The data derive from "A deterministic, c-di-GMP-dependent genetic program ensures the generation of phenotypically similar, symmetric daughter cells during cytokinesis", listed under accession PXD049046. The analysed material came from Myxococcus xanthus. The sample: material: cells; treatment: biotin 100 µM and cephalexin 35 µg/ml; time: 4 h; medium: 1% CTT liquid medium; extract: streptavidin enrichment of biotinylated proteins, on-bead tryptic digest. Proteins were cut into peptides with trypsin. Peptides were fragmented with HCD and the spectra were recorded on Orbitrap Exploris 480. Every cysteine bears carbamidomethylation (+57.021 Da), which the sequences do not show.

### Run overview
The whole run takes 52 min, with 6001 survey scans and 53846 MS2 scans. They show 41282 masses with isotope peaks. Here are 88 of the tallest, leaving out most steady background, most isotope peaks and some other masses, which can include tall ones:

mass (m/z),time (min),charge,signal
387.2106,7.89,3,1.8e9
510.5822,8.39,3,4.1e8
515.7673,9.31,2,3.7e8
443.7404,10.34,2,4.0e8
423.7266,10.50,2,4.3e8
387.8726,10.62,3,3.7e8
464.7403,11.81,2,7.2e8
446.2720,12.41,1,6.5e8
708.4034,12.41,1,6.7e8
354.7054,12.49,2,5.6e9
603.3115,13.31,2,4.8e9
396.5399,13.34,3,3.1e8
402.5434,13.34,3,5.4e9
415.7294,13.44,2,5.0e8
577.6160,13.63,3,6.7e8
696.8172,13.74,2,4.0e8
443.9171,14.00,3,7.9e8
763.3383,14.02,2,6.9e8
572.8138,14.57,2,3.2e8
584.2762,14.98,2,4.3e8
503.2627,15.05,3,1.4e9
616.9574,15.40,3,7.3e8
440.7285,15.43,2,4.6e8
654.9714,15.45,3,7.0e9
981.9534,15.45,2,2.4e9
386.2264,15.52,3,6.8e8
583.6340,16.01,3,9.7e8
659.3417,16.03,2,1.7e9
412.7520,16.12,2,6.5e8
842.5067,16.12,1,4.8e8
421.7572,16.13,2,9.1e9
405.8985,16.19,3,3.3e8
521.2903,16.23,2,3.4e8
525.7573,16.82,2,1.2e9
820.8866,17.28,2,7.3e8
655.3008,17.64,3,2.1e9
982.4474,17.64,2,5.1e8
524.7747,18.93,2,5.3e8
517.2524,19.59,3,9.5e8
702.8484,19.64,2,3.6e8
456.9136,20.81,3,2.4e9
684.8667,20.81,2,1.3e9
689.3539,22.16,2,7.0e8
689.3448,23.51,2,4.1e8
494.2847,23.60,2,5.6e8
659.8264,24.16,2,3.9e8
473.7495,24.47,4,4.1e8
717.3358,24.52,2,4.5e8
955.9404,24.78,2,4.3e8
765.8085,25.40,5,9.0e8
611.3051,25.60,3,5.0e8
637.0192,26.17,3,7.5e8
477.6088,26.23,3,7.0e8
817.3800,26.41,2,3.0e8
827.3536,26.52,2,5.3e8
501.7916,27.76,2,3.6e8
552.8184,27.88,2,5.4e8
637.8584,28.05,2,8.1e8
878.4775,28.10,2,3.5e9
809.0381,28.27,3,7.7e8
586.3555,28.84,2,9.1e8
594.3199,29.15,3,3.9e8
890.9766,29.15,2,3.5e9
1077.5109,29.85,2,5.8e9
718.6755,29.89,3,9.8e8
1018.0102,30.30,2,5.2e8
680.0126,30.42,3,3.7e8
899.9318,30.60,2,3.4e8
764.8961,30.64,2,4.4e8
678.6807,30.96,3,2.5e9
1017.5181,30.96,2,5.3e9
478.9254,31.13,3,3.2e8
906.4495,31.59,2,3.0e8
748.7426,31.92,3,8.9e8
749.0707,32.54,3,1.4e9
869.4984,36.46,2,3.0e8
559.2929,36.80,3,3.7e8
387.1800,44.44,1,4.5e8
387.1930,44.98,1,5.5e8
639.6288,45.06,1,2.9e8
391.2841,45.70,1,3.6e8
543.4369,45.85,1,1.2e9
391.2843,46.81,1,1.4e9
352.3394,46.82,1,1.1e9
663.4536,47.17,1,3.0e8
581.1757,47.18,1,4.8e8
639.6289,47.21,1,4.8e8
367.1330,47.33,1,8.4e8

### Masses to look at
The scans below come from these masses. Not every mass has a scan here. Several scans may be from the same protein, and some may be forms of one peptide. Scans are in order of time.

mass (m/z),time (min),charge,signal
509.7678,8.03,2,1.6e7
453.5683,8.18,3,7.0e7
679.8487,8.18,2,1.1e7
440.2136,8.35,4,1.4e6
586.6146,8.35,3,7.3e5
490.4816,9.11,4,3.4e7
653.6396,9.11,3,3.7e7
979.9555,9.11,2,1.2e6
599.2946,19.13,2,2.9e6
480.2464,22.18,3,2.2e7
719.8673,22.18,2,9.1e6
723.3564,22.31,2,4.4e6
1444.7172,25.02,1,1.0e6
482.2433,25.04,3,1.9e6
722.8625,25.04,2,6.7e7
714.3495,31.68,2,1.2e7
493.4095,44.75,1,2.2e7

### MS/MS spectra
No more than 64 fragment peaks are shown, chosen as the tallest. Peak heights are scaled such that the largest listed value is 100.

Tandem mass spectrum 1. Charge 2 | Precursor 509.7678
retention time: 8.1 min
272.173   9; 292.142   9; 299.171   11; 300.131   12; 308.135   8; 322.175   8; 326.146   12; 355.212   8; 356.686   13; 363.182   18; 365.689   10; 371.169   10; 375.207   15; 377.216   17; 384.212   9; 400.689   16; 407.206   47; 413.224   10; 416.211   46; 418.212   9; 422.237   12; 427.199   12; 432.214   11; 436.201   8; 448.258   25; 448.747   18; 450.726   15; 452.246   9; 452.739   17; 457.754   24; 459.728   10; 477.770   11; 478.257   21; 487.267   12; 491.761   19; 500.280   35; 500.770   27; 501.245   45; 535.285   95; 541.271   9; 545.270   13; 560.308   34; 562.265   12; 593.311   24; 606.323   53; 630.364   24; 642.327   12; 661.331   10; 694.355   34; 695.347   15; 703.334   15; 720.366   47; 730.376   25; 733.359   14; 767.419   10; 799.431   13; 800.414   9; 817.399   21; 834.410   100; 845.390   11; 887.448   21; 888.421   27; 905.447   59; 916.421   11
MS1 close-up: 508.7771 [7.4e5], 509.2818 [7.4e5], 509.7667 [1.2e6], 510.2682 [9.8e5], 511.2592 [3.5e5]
Peak assignments:
299.171,b3
300.131,internal-ANN
371.169,internal-ANNA
377.216,y3
448.258,y4
535.285,y5
606.323,y6
642.327,b7
703.334,y7-NH3
720.366,y7
834.410,y8
888.421,y9-NH3
905.447,y9
Sequence: IANNASATTR
Match probability: 99%
Lower-ranked matches: none in contention

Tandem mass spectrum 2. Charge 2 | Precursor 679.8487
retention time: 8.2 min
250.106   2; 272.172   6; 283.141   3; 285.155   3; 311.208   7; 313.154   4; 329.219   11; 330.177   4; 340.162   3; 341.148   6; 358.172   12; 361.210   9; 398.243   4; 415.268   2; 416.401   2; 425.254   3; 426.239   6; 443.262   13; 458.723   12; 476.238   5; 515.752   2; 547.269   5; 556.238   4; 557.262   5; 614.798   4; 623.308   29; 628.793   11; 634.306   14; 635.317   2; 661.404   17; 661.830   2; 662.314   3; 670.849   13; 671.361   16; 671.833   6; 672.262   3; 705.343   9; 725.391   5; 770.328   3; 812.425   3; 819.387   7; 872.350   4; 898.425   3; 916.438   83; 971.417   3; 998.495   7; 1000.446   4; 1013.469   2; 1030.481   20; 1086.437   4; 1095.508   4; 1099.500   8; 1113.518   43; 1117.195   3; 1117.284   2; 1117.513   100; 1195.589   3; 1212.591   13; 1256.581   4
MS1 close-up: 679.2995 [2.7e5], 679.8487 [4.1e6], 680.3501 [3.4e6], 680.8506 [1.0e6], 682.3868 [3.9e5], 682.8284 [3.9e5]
Peak assignments:
283.141,internal-PNA
311.208,b3-H2O
329.219,b3
330.177,internal-KSN
361.210,y3
415.268,a4
425.254,b4-H2O
426.239,b4-NH3
443.262,b4
458.723,y9²⁺
476.238,y4
547.269,y5
556.238,internal-PNASAD
557.262,b11²⁺
614.798,y12-NH3²⁺
623.308,y12²⁺
634.306,y6
670.849,precursor-H2O²⁺
705.343,y7
725.391,b7
812.425,b8
819.387,y8
898.425,y9-H2O
916.438,y9
998.495,b10
1030.481,y10
1095.508,b11-H2O
1099.500,y11-H2O
1113.518,b11
1117.513,y11
1212.591,b12
Sequence: LKSNPNASADDVK
Match probability: 99%
Lower-ranked matches: none in contention

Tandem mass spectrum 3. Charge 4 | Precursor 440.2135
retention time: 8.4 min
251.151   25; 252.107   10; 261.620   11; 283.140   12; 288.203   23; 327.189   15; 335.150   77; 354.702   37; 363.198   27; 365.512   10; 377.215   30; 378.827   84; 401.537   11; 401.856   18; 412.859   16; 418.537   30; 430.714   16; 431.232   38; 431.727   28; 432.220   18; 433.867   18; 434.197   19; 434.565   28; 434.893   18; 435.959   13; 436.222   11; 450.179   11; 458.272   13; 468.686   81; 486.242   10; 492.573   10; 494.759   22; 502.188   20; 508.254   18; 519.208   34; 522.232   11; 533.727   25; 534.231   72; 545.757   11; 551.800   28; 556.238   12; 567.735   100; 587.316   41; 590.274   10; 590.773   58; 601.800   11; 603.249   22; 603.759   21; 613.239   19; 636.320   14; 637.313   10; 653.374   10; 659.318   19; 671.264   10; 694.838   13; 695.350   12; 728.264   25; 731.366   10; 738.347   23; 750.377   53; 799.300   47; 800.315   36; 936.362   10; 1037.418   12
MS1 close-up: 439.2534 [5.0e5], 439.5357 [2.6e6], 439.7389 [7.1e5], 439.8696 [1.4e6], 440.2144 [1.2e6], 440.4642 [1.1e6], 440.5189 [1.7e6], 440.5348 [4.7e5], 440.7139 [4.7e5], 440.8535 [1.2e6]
Peak assignments:
283.140,b3
363.198,y10³⁺
401.537,y11³⁺
430.714,y8²⁺
435.959,precursor-NH3⁴⁺
486.242,y9-NH3²⁺
492.573,y14³⁺
494.759,y9²⁺
556.238,b6
601.800,y11²⁺
636.320,y6
659.318,y12²⁺
671.264,b7
694.838,y13²⁺
738.347,y14²⁺
Sequence: PNASADDVKSHAESTTK
Match probability: 85%
Lower-ranked matches: none in contention

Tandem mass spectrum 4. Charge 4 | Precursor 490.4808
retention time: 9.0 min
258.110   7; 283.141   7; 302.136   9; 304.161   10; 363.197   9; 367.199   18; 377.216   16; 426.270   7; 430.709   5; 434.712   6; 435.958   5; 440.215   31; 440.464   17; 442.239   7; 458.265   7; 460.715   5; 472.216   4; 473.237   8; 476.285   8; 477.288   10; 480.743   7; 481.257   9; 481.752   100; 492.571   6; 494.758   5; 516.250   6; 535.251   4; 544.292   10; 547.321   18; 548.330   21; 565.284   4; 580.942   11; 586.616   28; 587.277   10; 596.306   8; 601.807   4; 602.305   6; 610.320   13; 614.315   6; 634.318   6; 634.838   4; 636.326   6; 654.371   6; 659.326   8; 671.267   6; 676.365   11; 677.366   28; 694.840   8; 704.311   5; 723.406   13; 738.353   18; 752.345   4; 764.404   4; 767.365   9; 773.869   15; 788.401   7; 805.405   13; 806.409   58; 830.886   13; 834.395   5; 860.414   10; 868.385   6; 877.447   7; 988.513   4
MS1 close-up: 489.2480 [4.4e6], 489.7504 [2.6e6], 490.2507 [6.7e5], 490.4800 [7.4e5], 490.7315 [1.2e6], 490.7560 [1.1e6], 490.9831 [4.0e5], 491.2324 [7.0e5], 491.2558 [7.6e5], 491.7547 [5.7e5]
Against scan 3, this peptide measures about 201.07 Da heavier. The peaks in common include scan 3's y8²⁺, y9²⁺, y10³⁺, y11²⁺, y12²⁺, y13²⁺, y14²⁺ and y14³⁺.
Peak assignments:
283.141,y5²⁺
363.197,y10³⁺
430.709,y8²⁺
440.215,y17⁴⁺
440.464,y17⁴⁺ isotope
492.571,y14³⁺
494.758,y9²⁺
516.250,y15³⁺
544.292,y10²⁺
565.284,y5
586.616,y17³⁺
601.807,y11²⁺
602.305,y11²⁺ isotope
636.326,y6
659.326,y12²⁺
694.840,y13²⁺
738.353,y14²⁺
773.869,y15²⁺
830.886,y16²⁺
860.414,y8
988.513,y9
Sequence: SNPNASADDVKSHAESTTK
Match probability: 99%
Lower-ranked matches: none in contention
Likely also present: TAEEAVTTR, charge 2, m/z 489.25; its peaks: b3 302.136, y3 377.216, y4 476.285, y5 547.321, y6 676.365, y7 805.405

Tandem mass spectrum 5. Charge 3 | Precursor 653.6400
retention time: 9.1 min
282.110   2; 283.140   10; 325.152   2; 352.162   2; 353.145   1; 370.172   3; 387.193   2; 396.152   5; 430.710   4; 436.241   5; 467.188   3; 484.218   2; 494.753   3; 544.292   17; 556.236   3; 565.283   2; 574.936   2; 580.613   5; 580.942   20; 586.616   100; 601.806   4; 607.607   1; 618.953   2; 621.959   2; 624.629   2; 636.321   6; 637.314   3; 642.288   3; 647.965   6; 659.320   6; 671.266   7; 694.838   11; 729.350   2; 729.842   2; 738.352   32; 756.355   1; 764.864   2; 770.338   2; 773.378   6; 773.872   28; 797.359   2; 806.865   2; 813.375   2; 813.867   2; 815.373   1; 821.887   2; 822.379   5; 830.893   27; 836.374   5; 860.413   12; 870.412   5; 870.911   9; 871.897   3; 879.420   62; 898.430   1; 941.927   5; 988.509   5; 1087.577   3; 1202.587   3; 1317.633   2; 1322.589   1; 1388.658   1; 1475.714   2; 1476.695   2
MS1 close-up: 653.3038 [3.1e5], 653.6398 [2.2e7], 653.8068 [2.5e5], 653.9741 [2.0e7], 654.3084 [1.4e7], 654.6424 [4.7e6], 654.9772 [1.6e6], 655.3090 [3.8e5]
The same neutral mass as scan 4, at another charge and at about the same time. Recurring here: that scan's y10²⁺, y11²⁺, y12²⁺, y13²⁺, y14²⁺, y15²⁺, y16²⁺ and y17³⁺.
Peak assignments:
282.110,b3-NH3
283.140,internal-PNA
370.172,internal-PNAS
387.193,y7²⁺
396.152,b4-NH3
430.710,y8²⁺
436.241,y4
467.188,b5-NH3
484.218,b5
494.753,y9²⁺
544.292,y10²⁺
556.236,internal-PNASAD
565.283,y5
586.616,y17³⁺
601.806,y11²⁺
624.629,y18³⁺
636.321,y6
642.288,b7
647.965,precursor-NH3³⁺
659.320,y12²⁺
694.838,y13²⁺
729.350,y14-H2O²⁺
729.842,y14-NH3²⁺
738.352,y14²⁺
756.355,y7-NH3
764.864,y15-H2O²⁺
773.378,y7
773.872,y15²⁺
821.887,y16-H2O²⁺
822.379,y16-NH3²⁺
830.893,y16²⁺
860.413,y8
870.412,y17-H2O²⁺
870.911,y17-NH3²⁺
879.420,y17²⁺
988.509,y9
1087.577,y10
1317.633,y12
1388.658,y13
Sequence: SNPNASADDVKSHAESTTK
Match probability: 99%
Lower-ranked matches: none in contention

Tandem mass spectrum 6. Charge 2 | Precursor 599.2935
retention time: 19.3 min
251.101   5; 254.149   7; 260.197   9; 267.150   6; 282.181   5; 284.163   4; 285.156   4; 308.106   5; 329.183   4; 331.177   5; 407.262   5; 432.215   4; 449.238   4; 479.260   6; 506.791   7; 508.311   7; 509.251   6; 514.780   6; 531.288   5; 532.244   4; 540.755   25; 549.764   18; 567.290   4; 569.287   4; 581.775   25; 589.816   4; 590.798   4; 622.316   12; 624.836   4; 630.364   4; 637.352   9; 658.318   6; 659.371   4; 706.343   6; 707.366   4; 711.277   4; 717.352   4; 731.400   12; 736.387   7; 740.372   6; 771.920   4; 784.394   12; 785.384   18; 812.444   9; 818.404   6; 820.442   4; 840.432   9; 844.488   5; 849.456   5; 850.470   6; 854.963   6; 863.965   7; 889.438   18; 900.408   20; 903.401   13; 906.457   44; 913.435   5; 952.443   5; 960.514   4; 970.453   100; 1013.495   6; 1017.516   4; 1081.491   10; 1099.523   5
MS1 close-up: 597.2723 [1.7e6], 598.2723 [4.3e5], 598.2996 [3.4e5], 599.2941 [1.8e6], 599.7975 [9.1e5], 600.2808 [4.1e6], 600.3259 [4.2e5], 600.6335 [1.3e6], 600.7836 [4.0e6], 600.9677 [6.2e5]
Peak assignments:
260.197,y2
267.150,b3-H2O
285.156,b3
407.262,y3
508.311,y4
540.755,y9-H2O²⁺
549.764,y9²⁺
637.352,y5
784.394,y6
906.457,y8-CH4SO
913.435,y7
952.443,y8-H2O
970.453,y8
1081.491,y9-NH3
Sequence: VQGEM[+15.9949]ETFLK
Match probability: 99%
Lower-ranked matches: none in contention
Likely also present: ADIDYGFAEAK, charge 2, m/z 600.28; its peaks: y6 622.316, y7 785.384, y8 900.408, y9 1013.495

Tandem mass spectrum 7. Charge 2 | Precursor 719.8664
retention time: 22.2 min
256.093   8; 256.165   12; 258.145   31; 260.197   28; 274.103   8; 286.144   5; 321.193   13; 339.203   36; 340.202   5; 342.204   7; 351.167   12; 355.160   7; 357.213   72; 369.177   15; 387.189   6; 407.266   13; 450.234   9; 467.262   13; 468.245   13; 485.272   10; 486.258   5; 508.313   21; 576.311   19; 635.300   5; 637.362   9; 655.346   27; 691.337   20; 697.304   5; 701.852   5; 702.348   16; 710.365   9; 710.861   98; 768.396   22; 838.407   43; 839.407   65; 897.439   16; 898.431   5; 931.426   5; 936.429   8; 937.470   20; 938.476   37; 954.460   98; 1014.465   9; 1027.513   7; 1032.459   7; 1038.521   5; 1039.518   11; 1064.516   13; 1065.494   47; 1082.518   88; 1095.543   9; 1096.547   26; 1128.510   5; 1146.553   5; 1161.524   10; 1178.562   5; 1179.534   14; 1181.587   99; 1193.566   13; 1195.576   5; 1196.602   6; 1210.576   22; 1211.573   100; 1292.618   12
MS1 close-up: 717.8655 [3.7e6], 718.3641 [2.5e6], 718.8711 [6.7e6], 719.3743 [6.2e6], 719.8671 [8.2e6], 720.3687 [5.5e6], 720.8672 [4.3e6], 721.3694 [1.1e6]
Compared with scan 6, the neutral mass is about 241.15 Da heavier. The peaks in common include scan 6's y2, y3, y4 and y5.
Peak assignments:
258.145,b2
260.197,y2
339.203,b3-H2O
357.213,b3
407.266,y3
467.262,b4-H2O
468.245,b4-NH3
485.272,b4
508.313,y4
637.362,y5
655.346,y11²⁺
710.861,precursor-H2O²⁺
768.396,y6
897.439,y7
931.426,b8
954.460,y8
1014.465,b9-H2O
1032.459,b9
1064.516,y9-H2O
1065.494,y9-NH3
1082.518,y9
1161.524,b10-H2O
1179.534,b10
1181.587,y10
1292.618,b11
Sequence: EKVQGEMETFLK
Match probability: 99%
Lower-ranked matches: none in contention

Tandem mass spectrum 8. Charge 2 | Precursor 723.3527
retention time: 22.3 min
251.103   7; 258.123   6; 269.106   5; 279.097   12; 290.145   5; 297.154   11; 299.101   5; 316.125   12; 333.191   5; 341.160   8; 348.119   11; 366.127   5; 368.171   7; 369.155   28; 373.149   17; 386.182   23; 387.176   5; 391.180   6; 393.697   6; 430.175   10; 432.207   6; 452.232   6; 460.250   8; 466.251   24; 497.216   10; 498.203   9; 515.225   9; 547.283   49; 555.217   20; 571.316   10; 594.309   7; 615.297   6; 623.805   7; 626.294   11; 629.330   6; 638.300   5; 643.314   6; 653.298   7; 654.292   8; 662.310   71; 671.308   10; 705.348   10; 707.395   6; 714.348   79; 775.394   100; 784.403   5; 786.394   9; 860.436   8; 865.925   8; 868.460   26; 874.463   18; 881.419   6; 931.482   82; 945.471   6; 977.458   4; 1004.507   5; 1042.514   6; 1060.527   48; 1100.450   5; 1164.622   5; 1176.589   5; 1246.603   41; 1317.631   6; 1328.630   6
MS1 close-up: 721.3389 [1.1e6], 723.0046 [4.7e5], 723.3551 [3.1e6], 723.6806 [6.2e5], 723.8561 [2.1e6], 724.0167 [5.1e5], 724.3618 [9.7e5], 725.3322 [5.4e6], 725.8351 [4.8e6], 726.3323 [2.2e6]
Peak assignments:
258.123,internal-AW
290.145,y2
368.171,b3-H2O
369.155,b3-NH3
373.149,internal-WEG
386.182,b3
460.250,y4
497.216,b4-H2O
498.203,b4-NH3
515.225,b4
547.283,y5
555.217,b5-NH3
615.297,y11-NH3²⁺
623.805,y11²⁺
653.298,b6-H2O
654.292,b6-NH3
662.310,y6
671.308,b6
714.348,precursor-H2O²⁺
775.394,y7
784.403,b7
874.463,y8
881.419,b8-H2O
931.482,y9
1042.514,y10-H2O
1060.527,y10
1246.603,y11
1317.631,y12
Sequence: QAWEGVLN[+0.9840]SAVDR
Match probability: 99%
Lower-ranked matches: none in contention

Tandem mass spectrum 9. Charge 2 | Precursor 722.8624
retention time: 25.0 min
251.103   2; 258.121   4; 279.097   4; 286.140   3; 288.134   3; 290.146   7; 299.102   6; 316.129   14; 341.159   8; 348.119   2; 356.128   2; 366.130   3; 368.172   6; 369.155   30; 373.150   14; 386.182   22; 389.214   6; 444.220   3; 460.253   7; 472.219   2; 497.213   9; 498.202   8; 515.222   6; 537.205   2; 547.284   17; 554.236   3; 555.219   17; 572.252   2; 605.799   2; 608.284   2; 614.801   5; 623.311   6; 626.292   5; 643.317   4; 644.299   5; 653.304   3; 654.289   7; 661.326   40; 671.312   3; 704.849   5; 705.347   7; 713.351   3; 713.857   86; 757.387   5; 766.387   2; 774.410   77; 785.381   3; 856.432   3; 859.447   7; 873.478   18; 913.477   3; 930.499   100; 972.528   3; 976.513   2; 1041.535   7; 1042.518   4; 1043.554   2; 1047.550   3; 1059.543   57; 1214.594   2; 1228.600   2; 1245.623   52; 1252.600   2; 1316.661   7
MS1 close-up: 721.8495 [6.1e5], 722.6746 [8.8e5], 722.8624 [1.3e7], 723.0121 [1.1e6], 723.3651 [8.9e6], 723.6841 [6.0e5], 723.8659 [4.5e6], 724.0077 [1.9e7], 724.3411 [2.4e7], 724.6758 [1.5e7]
Relative to scan 8, this peptide measures about 0.98 Da lighter. The peaks in common include scan 8's b3, b4, b6, y2, y4 and y5. Shifted by that mass: that scan's y6 to 661.326, y7 to 774.410, y8 to 873.478, y9 to 930.499, y10 to 1059.543.
Peak assignments:
258.121,internal-AW
286.140,internal-EGV
288.134,internal-WE-CO
290.146,y2
316.129,internal-WE
368.172,b3-H2O
369.155,b3-NH3
373.150,internal-WEG
386.182,b3
389.214,y3
460.253,y4
472.219,internal-WEGV
497.213,b4-H2O
498.202,b4-NH3
515.222,b4
547.284,y5
554.236,b5-H2O
555.219,b5-NH3
572.252,b5
614.801,y11-NH3²⁺
623.311,y11²⁺
643.317,y6-H2O
644.299,y6-NH3
653.304,b6-H2O
654.289,b6-NH3
661.326,y6
671.312,b6
713.857,precursor-H2O²⁺
757.387,y7-NH3
766.387,b7-H2O
774.410,y7
873.478,y8
913.477,y9-NH3
930.499,y9
1041.535,y10-H2O
1042.518,y10-NH3
1059.543,y10
1228.600,y11-NH3
1245.623,y11
1252.600,b12-H2O
1316.661,y12
Sequence: QAWEGVLNSAVDR
Match probability: 99%
Lower-ranked matches: none in contention

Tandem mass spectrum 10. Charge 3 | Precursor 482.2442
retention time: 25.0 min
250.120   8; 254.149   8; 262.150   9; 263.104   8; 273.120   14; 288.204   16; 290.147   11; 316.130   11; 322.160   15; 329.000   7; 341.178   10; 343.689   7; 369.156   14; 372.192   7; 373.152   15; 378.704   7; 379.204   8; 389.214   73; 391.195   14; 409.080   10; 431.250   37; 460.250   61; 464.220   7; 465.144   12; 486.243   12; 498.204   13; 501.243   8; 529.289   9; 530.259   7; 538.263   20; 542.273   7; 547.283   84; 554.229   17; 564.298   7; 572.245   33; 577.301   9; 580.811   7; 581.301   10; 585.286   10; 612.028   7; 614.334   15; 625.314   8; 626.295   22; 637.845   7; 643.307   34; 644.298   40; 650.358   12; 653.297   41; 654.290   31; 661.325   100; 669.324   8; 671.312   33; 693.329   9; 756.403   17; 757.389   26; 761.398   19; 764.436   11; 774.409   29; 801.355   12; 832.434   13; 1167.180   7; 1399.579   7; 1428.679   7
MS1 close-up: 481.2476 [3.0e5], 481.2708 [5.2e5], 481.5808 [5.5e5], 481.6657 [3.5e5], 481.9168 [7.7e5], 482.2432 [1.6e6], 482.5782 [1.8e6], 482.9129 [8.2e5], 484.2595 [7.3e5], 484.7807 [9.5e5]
Same neutral mass as scan 9, in a different charge state and at about the same time. Recurring here: that scan's b5, b6, y2, y3, y4, y5, y6 and y7.
Peak assignments:
273.120,y2-NH3
290.147,y2
316.130,internal-WE
322.160,y6-H2O²⁺
369.156,b3-NH3
373.152,internal-WEG
378.704,y7-H2O²⁺
389.214,y3
460.250,y4
530.259,y5-NH3
547.283,y5
554.229,b5-H2O
572.245,b5
644.298,y6-NH3
653.297,b6-H2O
654.290,b6-NH3
661.325,y6
671.312,b6
756.403,y7-H2O
757.389,y7-NH3
774.409,y7
Sequence: QAWEGVLNSAVDR
Match probability: 99%
Lower-ranked matches: none in contention

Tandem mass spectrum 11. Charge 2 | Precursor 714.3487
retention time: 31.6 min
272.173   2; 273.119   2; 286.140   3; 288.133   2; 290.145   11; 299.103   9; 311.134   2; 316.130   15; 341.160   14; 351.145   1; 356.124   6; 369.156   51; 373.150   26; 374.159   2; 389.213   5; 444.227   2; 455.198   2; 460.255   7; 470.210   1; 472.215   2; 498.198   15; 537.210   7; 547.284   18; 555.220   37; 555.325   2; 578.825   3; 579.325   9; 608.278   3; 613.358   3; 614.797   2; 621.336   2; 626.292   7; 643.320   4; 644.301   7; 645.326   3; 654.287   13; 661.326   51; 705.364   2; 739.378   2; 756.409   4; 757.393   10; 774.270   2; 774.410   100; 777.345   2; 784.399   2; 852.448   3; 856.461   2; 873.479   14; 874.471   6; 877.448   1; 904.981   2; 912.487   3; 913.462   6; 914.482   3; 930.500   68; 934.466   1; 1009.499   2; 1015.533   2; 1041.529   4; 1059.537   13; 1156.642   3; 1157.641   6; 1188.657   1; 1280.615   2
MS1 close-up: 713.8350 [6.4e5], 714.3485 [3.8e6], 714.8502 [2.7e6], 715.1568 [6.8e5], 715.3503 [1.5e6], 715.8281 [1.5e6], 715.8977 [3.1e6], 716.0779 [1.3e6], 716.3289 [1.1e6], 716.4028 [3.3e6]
Compared with scan 9, this peptide measures about 17.03 Da lighter. Recurring here: that scan's y3, y4, y5, y6, y7, y8, y9 and y10. Shifted by that mass: that scan's b3 to 369.156, b4 to 498.198, b5 to 555.220, b6 to 654.287.
Peak assignments:
273.119,y2-NH3
286.140,internal-EGV
288.133,internal-WE-CO
290.145,y2
316.130,internal-WE
341.160,a3
351.145,b3-H2O
369.156,b3
373.150,internal-WEG
389.213,y3
460.255,y4
472.215,internal-WEGV
498.198,b4
537.210,b5-H2O
547.284,y5
555.220,b5
614.797,y11-NH3²⁺
626.292,a6
643.320,y6-H2O
644.301,y6-NH3
654.287,b6
661.326,y6
774.410,y7
873.479,y8
912.487,y9-H2O
930.500,y9
1041.529,y10-H2O
1059.537,y10
Sequence: [-17.0265]-QAWEGVLNSAVDR
Match probability: 99%
Lower-ranked matches: none in contention

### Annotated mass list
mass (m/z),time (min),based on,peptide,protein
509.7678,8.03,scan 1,IANNASATTR,Uncharacterized protein (A0A7Y4IJZ3)
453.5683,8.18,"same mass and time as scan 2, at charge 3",LKSNPNASADDVK,Uncharacterized protein (A0A7Y4IJZ3)
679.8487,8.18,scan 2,LKSNPNASADDVK,Uncharacterized protein (A0A7Y4IJZ3)
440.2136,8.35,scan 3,PNASADDVKSHAESTTK,Uncharacterized protein (A0A7Y4IJZ3)
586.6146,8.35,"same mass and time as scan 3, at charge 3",PNASADDVKSHAESTTK,Uncharacterized protein (A0A7Y4IJZ3)
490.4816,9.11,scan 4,SNPNASADDVKSHAESTTK,Uncharacterized protein (A0A7Y4IJZ3)
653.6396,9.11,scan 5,SNPNASADDVKSHAESTTK,Uncharacterized protein (A0A7Y4IJZ3)
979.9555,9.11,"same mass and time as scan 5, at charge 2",SNPNASADDVKSHAESTTK,Uncharacterized protein (A0A7Y4IJZ3)
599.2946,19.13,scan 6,VQGEM[+15.9949]ETFLK,Uncharacterized protein (A0A7Y4IJZ3)
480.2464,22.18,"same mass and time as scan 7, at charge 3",EKVQGEMETFLK,Uncharacterized protein (A0A7Y4IJZ3)
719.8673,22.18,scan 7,EKVQGEMETFLK,Uncharacterized protein (A0A7Y4IJZ3)
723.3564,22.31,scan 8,QAWEGVLN[+0.9840]SAVDR,Uncharacterized protein (A0A7Y4IJZ3)
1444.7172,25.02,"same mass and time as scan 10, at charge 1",QAWEGVLNSAVDR,Uncharacterized protein (A0A7Y4IJZ3)
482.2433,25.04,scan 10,QAWEGVLNSAVDR,Uncharacterized protein (A0A7Y4IJZ3)
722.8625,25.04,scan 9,QAWEGVLNSAVDR,Uncharacterized protein (A0A7Y4IJZ3)
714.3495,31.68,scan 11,[-17.0265]-QAWEGVLNSAVDR,Uncharacterized protein (A0A7Y4IJZ3)
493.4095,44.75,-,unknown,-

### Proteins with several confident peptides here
- Scans 1, 2, 3, 4, 5, 6, 7, 8, 9, 10 and 11: 7 peptides of Uncharacterized protein (HNV28_20635, A0A7Y4IJZ3). These scans cover residues 5-14, 26-38 and 61-91 of its 125 residues.